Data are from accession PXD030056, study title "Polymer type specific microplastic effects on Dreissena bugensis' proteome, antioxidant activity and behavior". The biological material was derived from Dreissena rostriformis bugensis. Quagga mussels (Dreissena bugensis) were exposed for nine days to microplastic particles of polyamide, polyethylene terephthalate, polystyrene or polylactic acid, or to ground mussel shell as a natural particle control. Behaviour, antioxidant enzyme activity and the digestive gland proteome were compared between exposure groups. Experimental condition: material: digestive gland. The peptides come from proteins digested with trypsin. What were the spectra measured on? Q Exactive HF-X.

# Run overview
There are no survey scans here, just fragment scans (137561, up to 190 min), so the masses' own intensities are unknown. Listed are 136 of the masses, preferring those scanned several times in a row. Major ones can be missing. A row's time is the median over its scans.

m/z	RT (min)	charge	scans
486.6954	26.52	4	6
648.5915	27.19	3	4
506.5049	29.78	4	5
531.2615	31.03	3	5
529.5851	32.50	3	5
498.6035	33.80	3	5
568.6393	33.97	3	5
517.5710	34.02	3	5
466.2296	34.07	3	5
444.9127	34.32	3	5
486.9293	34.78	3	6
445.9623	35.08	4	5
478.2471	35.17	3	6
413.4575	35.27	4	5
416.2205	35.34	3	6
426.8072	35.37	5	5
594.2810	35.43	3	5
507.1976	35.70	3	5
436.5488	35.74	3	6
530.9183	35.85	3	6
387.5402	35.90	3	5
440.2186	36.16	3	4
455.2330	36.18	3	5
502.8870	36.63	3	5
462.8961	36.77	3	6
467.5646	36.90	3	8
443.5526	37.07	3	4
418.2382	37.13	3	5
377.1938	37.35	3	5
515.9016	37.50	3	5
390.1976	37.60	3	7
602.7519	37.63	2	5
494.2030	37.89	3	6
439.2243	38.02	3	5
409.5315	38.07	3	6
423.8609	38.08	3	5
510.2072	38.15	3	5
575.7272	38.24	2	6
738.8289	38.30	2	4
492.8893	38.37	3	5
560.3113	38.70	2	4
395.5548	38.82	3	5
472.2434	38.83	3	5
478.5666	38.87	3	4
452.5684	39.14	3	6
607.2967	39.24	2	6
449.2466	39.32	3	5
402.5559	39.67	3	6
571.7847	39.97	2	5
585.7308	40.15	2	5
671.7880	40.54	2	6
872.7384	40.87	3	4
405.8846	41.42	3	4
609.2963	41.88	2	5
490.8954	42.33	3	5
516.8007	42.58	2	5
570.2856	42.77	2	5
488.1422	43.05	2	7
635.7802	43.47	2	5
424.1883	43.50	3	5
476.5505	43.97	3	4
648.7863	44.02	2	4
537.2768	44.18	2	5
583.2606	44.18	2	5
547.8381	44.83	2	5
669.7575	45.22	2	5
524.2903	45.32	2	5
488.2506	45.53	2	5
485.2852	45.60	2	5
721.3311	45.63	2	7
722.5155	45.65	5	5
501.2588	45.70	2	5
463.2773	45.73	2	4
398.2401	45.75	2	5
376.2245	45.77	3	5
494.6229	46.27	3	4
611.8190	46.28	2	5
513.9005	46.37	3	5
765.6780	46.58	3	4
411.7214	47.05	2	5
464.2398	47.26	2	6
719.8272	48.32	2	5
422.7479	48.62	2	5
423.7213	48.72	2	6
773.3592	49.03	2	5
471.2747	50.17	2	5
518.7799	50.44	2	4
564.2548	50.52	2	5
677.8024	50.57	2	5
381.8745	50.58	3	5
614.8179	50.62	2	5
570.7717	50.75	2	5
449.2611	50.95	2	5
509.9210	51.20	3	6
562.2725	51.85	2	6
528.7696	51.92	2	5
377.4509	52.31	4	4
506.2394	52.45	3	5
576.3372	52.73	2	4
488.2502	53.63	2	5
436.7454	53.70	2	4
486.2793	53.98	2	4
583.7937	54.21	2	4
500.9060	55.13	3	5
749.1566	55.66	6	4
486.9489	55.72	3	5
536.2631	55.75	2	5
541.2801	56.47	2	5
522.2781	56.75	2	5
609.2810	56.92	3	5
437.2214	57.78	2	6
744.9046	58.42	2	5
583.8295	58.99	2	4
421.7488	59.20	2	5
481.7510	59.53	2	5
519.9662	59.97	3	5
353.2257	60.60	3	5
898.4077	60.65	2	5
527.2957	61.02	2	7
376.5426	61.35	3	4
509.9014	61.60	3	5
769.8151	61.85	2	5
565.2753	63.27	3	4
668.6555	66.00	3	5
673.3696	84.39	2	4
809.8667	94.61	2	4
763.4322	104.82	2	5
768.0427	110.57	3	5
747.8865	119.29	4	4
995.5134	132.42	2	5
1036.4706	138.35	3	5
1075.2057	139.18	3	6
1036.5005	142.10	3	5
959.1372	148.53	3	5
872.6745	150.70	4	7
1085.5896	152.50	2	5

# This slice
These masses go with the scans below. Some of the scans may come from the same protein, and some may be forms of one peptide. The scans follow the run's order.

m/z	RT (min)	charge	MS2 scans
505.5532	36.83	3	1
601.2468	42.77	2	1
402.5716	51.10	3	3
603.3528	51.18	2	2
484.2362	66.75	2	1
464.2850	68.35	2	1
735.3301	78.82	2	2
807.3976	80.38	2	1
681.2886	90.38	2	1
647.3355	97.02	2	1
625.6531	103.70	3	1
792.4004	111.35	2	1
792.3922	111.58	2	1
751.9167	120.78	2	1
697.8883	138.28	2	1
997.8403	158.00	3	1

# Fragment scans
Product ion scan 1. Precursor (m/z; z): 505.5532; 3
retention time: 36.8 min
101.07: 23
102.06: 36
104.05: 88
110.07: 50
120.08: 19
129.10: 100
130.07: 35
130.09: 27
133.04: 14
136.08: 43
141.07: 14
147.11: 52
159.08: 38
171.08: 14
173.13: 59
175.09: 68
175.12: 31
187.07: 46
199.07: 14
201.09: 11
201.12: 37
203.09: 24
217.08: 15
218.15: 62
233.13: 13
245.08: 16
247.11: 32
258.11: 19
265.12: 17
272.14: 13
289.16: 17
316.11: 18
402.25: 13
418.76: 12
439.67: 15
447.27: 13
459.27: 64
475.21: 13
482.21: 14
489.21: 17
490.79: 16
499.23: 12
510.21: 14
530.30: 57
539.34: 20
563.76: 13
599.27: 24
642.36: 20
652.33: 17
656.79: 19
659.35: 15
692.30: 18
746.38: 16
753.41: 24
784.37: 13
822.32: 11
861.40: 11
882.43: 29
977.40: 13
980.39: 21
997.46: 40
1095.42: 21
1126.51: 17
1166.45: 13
Matched peaks: Imm-E (102.06); Imm-M (104.05); y1-H2O (129.10); y1-NH3 (130.09); Imm-Y (136.08); y1 (147.11); a2 (175.09); y2-NH3 (201.12); b2 (203.09); y2 (218.15); internal ADA (258.11); internal DAE (316.11); y8++ (499.23); y9++ (563.76); y10++ (599.27); y11++ (656.79); y12++ (692.30); y7 (882.43); y8 (997.46); y9 (1126.51)
Shortlist:
* MADAEDETYRDAK, probability 99%
Protein: Uncharacterized protein (DPMN_099611, A0A9D4LFS3, Dreissena polymorpha)
Apparently also in the isolation window: QNFHQDSEAGINR, 3+, precursor 505.91. Ions: y1 (175.12); y2 (289.16); y3 (402.25); y4 (459.27); y5 (530.30); y6 (659.35); y7 (746.38)

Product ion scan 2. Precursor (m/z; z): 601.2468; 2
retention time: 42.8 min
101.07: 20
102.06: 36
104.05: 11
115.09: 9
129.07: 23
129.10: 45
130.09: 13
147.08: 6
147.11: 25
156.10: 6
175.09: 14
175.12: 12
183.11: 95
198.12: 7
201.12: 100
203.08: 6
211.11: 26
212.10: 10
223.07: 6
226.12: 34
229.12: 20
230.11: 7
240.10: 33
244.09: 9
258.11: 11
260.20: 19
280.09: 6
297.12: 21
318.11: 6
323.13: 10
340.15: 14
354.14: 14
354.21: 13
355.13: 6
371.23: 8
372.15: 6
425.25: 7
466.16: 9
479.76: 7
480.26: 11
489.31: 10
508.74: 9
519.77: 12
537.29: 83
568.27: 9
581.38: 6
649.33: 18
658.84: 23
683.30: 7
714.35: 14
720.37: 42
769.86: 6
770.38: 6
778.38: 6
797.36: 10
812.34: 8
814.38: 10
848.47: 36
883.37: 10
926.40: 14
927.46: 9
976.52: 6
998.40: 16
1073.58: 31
Matched peaks: Imm-E (102.06); Imm-M (104.05); a2 (175.09); y1 (175.12); b2 (203.08); b3 (318.11); y4 (568.27); y5 (683.30); y6 (812.34); y7 (883.37); y8 (998.40)
Shortlist:
* MADAEDETYR via the M+1 peak, probability 90%
Protein: Uncharacterized protein (DPMN_099611, A0A9D4LFS3, Dreissena polymorpha)

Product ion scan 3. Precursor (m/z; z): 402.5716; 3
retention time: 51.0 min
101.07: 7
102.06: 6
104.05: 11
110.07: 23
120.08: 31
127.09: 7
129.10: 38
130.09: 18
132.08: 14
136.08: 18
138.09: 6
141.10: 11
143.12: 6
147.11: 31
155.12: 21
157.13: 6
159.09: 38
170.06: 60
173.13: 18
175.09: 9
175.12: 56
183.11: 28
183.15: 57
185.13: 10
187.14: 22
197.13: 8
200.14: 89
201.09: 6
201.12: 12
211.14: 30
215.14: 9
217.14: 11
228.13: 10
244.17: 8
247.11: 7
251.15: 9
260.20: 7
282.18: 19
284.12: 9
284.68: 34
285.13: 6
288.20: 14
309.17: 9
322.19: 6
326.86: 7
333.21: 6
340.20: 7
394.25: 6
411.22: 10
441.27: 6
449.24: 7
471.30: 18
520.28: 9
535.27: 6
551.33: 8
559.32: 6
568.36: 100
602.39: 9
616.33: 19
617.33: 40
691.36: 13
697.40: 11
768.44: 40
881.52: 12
Matched peaks: Imm-E (102.06); y1 (175.12); a2 (200.14); b2 (228.13); internal PLA (282.18); y5++ (284.68); y9+++ (326.86); y6-H2O++ (340.20); internal PPAK (394.25); internal PLAE (411.22); y8++ (441.27); y4 (471.30); y5-NH3 (551.33); y5 (568.36); y6 (697.40); y7 (768.44); y8 (881.52)
Shortlist:
* NLPLAEPPAKR, probability 99%
Protein: B30.2/SPRY domain-containing protein (DPMN_094977, A0A9D4R3C2, Dreissena polymorpha)

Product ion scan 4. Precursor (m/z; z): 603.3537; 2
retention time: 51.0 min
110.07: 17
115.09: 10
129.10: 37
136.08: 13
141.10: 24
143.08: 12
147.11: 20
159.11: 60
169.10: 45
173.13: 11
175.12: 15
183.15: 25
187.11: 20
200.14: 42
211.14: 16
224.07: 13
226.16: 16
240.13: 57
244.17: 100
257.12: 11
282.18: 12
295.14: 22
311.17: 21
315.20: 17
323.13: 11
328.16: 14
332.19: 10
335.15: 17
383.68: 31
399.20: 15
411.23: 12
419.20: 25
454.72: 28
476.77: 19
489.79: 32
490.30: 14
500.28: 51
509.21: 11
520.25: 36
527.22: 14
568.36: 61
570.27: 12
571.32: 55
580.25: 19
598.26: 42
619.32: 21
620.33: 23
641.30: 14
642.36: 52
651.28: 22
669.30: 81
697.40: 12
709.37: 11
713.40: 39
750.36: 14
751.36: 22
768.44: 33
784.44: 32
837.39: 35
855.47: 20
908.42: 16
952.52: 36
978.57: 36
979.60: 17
Same neutral mass as scan 3, at another charge and at about the same time. The peaks in common include that scan's y1, y5, y6 and y7.
Matched peaks: y1 (175.12); a2 (200.14); y9++ (489.79); y5 (568.36); y6 (697.40); y7 (768.44); y9 (978.57)
Shortlist:
* NLPLAEPPAKR, probability 90%
Protein: B30.2/SPRY domain-containing protein (DPMN_094977, A0A9D4R3C2, Dreissena polymorpha)

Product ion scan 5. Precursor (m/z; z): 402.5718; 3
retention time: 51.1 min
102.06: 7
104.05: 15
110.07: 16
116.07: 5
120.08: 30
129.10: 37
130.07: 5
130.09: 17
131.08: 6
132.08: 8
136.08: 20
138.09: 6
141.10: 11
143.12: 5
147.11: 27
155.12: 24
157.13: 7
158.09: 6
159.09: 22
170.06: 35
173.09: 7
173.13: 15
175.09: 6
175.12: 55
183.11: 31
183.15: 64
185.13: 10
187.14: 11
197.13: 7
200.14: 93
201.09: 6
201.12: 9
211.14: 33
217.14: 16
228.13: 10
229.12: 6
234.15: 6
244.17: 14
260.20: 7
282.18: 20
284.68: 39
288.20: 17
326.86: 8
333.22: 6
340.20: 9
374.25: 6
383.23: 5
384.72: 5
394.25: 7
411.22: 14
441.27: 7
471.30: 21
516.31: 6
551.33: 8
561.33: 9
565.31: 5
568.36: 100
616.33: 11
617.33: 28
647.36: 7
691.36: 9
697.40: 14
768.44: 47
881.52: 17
Same precursor as scan 3 and at about the same time. The peaks in common include that scan's y4, y5, y5++, y6, y7, y8, y8++ and y9+++.
Matched peaks: Imm-E (102.06); y1-NH3 (158.09); y1 (175.12); a2 (200.14); b2 (228.13); internal PLA (282.18); y5++ (284.68); y9+++ (326.86); y6-H2O++ (340.20); y3 (374.25); y7++ (384.72); internal PLAE (411.22); y8++ (441.27); y4 (471.30); y5-NH3 (551.33); y5 (568.36); y6 (697.40); y7 (768.44); y8 (881.52)
Shortlist:
* NLPLAEPPAKR, probability 99%
Protein: B30.2/SPRY domain-containing protein (DPMN_094977, A0A9D4R3C2, Dreissena polymorpha)

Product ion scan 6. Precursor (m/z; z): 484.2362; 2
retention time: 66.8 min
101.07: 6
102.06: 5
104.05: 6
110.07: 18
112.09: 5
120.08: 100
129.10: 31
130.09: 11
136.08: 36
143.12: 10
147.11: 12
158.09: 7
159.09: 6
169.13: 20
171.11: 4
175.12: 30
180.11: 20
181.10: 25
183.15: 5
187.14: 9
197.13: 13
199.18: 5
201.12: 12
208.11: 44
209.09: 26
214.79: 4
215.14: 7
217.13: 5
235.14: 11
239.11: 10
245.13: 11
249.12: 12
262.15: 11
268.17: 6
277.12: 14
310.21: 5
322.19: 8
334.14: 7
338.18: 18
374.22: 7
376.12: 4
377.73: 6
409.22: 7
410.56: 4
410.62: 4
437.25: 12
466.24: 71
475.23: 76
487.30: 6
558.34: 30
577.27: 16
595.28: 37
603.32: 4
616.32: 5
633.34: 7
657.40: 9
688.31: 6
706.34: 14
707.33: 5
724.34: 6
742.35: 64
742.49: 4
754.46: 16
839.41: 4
Matched peaks: a1 (101.07); Imm-E (102.06); Imm-R-NH3 (112.09); Imm-F (120.08); y1-NH3 (158.09); y1 (175.12); b2-H2O (208.11); b2-NH3 (209.09); y2-NH3 (245.13); internal FE-CO (249.12); y2 (262.15); internal FE (277.12); internal FEG (334.14); y3 (409.22); y4 (466.24); precursor-H2O++ (475.23); y5-H2O (577.27); y5 (595.28); b6-H2O (688.31); y6-H2O (724.34); y6 (742.35); y7 (839.41)
Shortlist:
* QPFEGFSR, probability 99%
Protein: B30.2/SPRY domain-containing protein (DPMN_094977, A0A9D4R3C2, Dreissena polymorpha)

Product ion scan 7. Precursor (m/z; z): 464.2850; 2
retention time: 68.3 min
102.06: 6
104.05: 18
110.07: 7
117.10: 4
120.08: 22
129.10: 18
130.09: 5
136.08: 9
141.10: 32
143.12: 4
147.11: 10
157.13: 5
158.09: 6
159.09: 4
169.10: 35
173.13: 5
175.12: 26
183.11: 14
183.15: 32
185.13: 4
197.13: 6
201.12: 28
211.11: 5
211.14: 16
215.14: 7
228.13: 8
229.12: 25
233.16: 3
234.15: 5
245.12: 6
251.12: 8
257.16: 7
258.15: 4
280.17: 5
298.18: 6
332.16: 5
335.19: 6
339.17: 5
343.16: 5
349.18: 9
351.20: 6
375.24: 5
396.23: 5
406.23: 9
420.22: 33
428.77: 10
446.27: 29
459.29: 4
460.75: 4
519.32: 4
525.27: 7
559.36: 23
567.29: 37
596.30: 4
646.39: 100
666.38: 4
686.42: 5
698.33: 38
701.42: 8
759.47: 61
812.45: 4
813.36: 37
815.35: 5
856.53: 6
Matched peaks: -
Shortlist: unidentified

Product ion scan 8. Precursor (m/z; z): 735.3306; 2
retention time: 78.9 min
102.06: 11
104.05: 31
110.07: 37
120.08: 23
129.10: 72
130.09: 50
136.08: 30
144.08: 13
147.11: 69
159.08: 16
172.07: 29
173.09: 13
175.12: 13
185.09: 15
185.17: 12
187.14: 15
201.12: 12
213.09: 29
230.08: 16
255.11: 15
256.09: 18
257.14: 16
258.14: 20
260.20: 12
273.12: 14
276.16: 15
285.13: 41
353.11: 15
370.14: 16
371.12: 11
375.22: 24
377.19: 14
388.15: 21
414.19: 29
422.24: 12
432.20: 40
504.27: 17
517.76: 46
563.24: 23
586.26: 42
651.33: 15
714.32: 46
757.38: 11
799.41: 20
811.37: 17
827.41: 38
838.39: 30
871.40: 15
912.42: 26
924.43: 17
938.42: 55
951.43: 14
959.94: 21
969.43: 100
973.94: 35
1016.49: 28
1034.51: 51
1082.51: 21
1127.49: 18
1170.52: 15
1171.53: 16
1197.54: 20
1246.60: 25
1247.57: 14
Matched peaks: Imm-E (102.06); Imm-F (120.08); y1-H2O (129.10); y1-NH3 (130.09); a2 (144.08); y1 (147.11); b2 (172.07); b3-H2O (255.11); b3-NH3 (256.09); y2-H2O (258.14); b3 (273.12); y2 (276.16); b4-H2O (370.14); b4-NH3 (371.12); y3 (375.22); b4 (388.15); y4 (504.27); y5 (651.33); y6 (811.37); y7 (912.42); y8-H2O (951.43); y8 (969.43); y9 (1082.51); y10 (1197.54)
Shortlist:
* NGTDLGTC(cam)FEVEK, probability 99%
Protein: B30.2/SPRY domain-containing protein (DPMN_094977, A0A9D4R3C2, Dreissena polymorpha)

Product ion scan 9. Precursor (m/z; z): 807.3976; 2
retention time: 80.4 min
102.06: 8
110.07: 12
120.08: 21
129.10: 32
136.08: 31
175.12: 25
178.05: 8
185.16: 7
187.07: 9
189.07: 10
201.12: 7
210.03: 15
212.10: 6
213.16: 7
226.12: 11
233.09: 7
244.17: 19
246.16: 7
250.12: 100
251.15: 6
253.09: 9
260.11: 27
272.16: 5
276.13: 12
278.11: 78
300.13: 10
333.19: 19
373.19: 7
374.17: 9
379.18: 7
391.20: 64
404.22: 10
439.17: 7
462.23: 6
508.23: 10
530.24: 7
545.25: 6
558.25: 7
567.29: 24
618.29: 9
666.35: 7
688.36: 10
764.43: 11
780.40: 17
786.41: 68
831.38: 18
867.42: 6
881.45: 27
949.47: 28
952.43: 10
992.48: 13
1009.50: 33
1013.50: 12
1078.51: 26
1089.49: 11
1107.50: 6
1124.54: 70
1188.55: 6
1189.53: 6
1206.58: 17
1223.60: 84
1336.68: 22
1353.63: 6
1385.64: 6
Matched peaks: Imm-Y (136.08); y1 (175.12); internal IV-CO (185.16); internal IV (213.16); y2 (246.16); a2 (250.12); b2 (278.11); y3 (333.19); b3-H2O (373.19); b3-NH3 (374.17); b3 (391.20); y4 (404.22); y5 (567.29); y6 (666.35); y7 (780.40); y8 (881.45); y9-NH3 (992.48); y9 (1009.50); y10-NH3 (1107.50); y10 (1124.54); y11-NH3 (1206.58); y11 (1223.60); y12 (1336.68)
Shortlist:
* NYIVDQTNVYASAR, probability 99%
Protein: B30.2/SPRY domain-containing protein (DPMN_094977, A0A9D4R3C2, Dreissena polymorpha)
Apparently also in the isolation window: MGAFQEYPQVESAR, 2+, precursor 806.87. Ions: b2 (189.07); b3 (260.11); y4 (462.23); y7 (786.41); y8 (949.47); y9 (1078.51)

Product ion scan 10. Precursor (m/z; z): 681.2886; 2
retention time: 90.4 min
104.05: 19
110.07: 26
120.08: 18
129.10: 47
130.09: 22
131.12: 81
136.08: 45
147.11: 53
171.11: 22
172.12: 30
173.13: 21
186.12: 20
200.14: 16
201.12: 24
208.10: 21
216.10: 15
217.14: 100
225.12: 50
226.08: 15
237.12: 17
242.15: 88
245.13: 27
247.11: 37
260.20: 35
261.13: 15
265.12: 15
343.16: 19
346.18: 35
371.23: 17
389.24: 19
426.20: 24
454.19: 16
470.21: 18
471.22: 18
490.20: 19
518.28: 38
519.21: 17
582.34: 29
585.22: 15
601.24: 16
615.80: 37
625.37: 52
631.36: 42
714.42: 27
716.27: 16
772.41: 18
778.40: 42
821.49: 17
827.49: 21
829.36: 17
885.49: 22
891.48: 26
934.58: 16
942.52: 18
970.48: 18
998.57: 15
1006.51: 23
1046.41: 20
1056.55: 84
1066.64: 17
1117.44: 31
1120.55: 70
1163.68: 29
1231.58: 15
Matched peaks: Imm-M (104.05); y1-H2O (129.10); y1-NH3 (130.09); Imm-Y (136.08); y1 (147.11); a2 (217.14); internal LAG (242.15); b2 (245.13); y3 (470.21); y5 (716.27); y6 (829.36); y8 (1046.41); y9 (1117.44)
Shortlist:
* MLAGC(cam)LMDC(cam)YK, probability 99%
Protein: Ran-GTPase activating protein 1 C-terminal domain-containing protein (DPMN_103550, A0A9D4H9Z2, Dreissena polymorpha)

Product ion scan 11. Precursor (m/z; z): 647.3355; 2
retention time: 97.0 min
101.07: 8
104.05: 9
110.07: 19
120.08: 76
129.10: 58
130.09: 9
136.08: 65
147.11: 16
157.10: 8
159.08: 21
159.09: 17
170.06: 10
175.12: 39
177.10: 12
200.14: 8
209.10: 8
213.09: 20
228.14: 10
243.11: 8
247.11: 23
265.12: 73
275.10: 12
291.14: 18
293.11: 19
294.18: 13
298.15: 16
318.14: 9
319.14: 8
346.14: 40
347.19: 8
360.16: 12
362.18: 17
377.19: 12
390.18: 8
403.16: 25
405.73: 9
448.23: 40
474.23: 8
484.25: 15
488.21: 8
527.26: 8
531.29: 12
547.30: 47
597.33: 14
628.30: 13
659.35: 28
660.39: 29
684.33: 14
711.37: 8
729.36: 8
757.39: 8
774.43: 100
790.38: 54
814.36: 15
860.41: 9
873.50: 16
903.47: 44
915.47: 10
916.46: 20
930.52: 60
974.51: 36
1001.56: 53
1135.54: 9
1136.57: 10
Matched peaks: Imm-M (104.05); internal GV-CO (129.10); Imm-Y (136.08); internal GV (157.10); y1 (175.12); internal NL-CO (200.14); internal NL (228.14); a2 (265.12); b2-H2O (275.10); b2 (293.11); b3-H2O (346.14); y3 (377.19); b4-H2O (403.16); y4 (448.23); y5 (547.30); y6 (660.39); b7-H2O (729.36); y7 (774.43); y8 (873.50); y9 (930.52); y10 (1001.56)
Shortlist:
* EYAGVNLVAMAR, probability 99%
Protein: Microsomal glutathione S-transferase 2 (DPMN_115321, A0A9D4KLN1, Dreissena polymorpha)
Apparently also in the isolation window: KWPDFQGYGFNLHAEK, 3+, precursor 646.32. Ions: y1 (147.11); y3 (347.19); y4 (484.25); b4 (527.26); y8 (915.47)

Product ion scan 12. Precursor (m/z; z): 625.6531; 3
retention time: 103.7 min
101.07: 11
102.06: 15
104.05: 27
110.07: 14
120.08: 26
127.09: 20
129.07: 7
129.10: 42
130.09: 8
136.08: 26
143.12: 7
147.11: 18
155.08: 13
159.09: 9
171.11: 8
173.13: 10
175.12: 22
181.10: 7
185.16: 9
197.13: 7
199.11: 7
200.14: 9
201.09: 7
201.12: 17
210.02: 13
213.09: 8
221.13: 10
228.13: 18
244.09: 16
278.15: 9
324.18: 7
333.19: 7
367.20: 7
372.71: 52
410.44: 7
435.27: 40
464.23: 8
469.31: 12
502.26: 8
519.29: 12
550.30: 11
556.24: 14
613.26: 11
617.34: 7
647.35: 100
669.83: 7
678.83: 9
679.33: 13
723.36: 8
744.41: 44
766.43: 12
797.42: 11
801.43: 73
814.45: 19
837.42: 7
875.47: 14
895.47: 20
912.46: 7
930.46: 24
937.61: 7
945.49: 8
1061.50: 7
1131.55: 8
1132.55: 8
Matched peaks: -
Shortlist: unidentified

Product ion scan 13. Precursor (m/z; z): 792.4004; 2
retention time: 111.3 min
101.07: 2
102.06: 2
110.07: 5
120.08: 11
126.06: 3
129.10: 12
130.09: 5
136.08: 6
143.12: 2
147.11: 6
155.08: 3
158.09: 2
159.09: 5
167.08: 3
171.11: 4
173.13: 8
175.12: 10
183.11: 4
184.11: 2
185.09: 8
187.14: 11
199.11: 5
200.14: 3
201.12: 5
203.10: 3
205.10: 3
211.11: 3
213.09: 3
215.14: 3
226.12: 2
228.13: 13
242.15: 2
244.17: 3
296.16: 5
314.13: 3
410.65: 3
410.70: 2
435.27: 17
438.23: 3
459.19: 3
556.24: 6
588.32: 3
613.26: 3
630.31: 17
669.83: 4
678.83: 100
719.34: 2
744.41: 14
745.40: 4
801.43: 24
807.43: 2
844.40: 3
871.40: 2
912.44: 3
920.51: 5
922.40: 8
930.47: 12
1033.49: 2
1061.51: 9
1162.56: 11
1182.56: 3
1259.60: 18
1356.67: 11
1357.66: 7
Matched peaks: -
Shortlist: unknown

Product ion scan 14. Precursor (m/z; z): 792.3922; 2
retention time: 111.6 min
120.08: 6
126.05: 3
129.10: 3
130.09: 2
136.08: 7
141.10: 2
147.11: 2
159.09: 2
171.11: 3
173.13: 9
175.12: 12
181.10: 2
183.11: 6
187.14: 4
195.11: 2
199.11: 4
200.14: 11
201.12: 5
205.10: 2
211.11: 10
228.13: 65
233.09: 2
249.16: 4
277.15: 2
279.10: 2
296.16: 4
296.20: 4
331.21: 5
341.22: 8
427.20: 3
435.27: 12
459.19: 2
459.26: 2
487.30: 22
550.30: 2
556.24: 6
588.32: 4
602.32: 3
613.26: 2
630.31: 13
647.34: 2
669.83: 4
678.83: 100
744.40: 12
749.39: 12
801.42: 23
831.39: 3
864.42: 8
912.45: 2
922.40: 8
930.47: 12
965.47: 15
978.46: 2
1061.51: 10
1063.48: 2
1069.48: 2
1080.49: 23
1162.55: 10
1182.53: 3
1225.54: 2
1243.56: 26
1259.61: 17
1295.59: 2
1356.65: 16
Matched peaks: -
Shortlist: no confident match

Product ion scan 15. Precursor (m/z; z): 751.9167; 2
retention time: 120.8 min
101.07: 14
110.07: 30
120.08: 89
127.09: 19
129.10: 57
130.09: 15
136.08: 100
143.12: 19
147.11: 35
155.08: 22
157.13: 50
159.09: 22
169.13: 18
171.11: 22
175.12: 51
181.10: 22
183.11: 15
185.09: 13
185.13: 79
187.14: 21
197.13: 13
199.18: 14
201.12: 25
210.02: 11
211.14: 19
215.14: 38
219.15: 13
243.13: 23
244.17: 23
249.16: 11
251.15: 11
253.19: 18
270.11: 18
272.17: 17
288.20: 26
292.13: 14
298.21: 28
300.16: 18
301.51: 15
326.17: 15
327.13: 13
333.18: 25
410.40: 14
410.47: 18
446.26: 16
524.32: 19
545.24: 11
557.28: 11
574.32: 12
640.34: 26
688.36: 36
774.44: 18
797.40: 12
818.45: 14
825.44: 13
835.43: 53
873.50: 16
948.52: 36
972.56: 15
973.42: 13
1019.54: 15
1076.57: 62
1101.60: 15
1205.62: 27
Matched peaks: Imm-Q (101.07); Imm-F (120.08); y1-H2O (129.10); y1-NH3 (130.09); y1 (147.11); a2 (157.13); b2 (185.13); b3 (298.21); internal LEG (300.16); y3 (333.18); y4 (446.26); y5-NH3 (557.28); y5 (574.32); y6 (688.36); y7 (835.43); y8 (948.52); y9 (1019.54); y10 (1076.57); y11 (1205.62)
Shortlist:
* ALLEGAIFNQLGEK, probability 99%
Protein: Tetratricopeptide repeat protein 39C (DPMN_068958, A0A9D3Z2L2, Dreissena polymorpha)

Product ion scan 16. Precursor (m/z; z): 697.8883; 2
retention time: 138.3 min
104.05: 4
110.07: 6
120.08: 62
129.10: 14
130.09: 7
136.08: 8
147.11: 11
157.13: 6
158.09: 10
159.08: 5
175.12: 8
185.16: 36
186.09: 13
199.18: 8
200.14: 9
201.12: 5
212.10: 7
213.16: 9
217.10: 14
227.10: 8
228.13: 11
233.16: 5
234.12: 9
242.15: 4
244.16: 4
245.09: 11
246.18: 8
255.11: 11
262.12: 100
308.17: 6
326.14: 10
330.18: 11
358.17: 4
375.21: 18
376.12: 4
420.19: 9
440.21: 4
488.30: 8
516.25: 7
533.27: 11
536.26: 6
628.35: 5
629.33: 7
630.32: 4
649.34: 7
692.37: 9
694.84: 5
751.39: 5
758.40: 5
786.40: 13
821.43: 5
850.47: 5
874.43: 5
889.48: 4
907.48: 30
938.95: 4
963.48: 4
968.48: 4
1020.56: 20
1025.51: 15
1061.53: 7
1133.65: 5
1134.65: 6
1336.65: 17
Matched peaks: Imm-F (120.08); y1-H2O (129.10); y1-NH3 (130.09); y1 (147.11); internal GT (159.08); internal NI-CO (200.14); internal NI (228.13); a2 (234.12); b2-NH3 (245.09); b2 (262.12); b3-NH3 (358.17); b3 (375.21); internal GTNF (420.19); y4 (488.30); b6-H2O (628.35); b6-NH3 (629.33); y7 (850.47); y8-H2O (889.48); b8 (907.48); b9 (1020.56); b10 (1133.65); b10 iso1 (1134.65)
Shortlist:
* FNILGTNFIIDK, probability 99%
Protein: B30.2/SPRY domain-containing protein (DPMN_094977, A0A9D4R3C2, Dreissena polymorpha)

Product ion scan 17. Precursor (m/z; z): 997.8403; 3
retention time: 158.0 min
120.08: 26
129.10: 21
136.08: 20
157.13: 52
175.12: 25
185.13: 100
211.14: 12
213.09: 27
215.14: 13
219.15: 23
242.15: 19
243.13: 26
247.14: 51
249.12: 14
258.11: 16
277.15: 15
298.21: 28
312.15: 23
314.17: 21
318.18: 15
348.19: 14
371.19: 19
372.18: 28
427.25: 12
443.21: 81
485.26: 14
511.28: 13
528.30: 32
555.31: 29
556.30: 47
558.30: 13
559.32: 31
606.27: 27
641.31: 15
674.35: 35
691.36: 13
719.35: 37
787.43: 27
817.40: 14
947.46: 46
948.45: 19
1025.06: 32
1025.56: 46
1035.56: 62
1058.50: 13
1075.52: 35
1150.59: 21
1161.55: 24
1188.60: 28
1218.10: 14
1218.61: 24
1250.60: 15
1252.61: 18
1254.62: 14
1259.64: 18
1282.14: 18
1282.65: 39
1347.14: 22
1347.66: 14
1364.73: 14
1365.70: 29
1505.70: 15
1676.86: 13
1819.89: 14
Matched peaks: Imm-F (120.08); a2 (157.13); y1 (175.12); b2 (185.13); internal GAI (242.15); internal EGA (258.11); b3 (298.21); internal EAI (314.17); internal LEGA (371.19); b4 (427.25); b6 (555.31); y5 (559.32); y6 (674.35); y7 (787.43); y14++ (817.40); y8 (947.46); y9-NH3 (1058.50); y9 (1075.52); y20++ (1161.55); y10 (1188.60); y21++ (1218.10); y21++ iso1 (1218.61); y11 (1259.64); y23++ (1282.14); y23++ iso1 (1282.65); y13 (1505.70); y16 (1819.89)
Shortlist:
* ALLEGAIFNQLGEKDMALQC(cam)LDEAIAR via the M+2 peak, probability 90%
* ALLEGAIFN(deam)QLGEKDMALQC(cam)LDEAIAR via the M+1 peak, probability 10%
A deamidated peptide is hard to tell from a heavier isotope of the unmodified one.
Protein: Tetratricopeptide repeat protein 39C (DPMN_068958, A0A9D3Z2L2, Dreissena polymorpha)

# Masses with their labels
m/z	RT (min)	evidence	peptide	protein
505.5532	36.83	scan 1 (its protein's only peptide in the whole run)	MADAEDETYRDAK	Uncharacterized protein (A0A9D4LFS3) (rests on one peptide)
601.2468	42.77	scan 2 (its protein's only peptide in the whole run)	MADAEDETYR via the M+1 peak	Uncharacterized protein (A0A9D4LFS3) (rests on one peptide)
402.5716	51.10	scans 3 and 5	NLPLAEPPAKR	B30.2/SPRY domain-containing protein (A0A9D4R3C2)
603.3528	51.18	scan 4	NLPLAEPPAKR	B30.2/SPRY domain-containing protein (A0A9D4R3C2)
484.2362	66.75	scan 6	QPFEGFSR	B30.2/SPRY domain-containing protein (A0A9D4R3C2)
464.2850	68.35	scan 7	unknown	-
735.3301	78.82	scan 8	NGTDLGTC(cam)FEVEK	B30.2/SPRY domain-containing protein (A0A9D4R3C2)
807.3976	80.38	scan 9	NYIVDQTNVYASAR	B30.2/SPRY domain-containing protein (A0A9D4R3C2)
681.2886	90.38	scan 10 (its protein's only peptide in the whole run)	MLAGC(cam)LMDC(cam)YK	Ran-GTPase activating protein 1 C-terminal domain-containing protein (A0A9D4H9Z2) (rests on one peptide)
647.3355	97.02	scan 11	EYAGVNLVAMAR	Microsomal glutathione S-transferase 2 (A0A9D4KLN1)
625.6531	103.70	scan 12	unknown	-
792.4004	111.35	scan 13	unknown	-
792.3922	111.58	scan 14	unknown	-
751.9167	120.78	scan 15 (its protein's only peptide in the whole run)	ALLEGAIFNQLGEK	Tetratricopeptide repeat protein 39C (A0A9D3Z2L2) (rests on one peptide)
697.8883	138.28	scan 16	FNILGTNFIIDK	B30.2/SPRY domain-containing protein (A0A9D4R3C2)
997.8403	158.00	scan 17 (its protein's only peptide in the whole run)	ALLEGAIFNQLGEKDMALQC(cam)LDEAIAR via the M+2 peak	Tetratricopeptide repeat protein 39C (A0A9D3Z2L2) (rests on one peptide)

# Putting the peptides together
- Scans 1 and 2: 2 peptides of Uncharacterized protein (DPMN_099611, A0A9D4LFS3, Dreissena polymorpha). These scans cover residues 1-13 of its 69 residues.
- Scans 3, 4, 5, 6, 8, 9 and 16: 5 peptides of B30.2/SPRY domain-containing protein (DPMN_094977, A0A9D4R3C2, Dreissena polymorpha). These scans cover residues 431-443, 533-544, 584-597, 602-609 and 684-694 of its 1048 residues.
- Scans 15 and 17: 2 peptides of Tetratricopeptide repeat protein 39C (DPMN_068958, A0A9D3Z2L2, Dreissena polymorpha). These scans cover residues 518-544 of its 612 residues.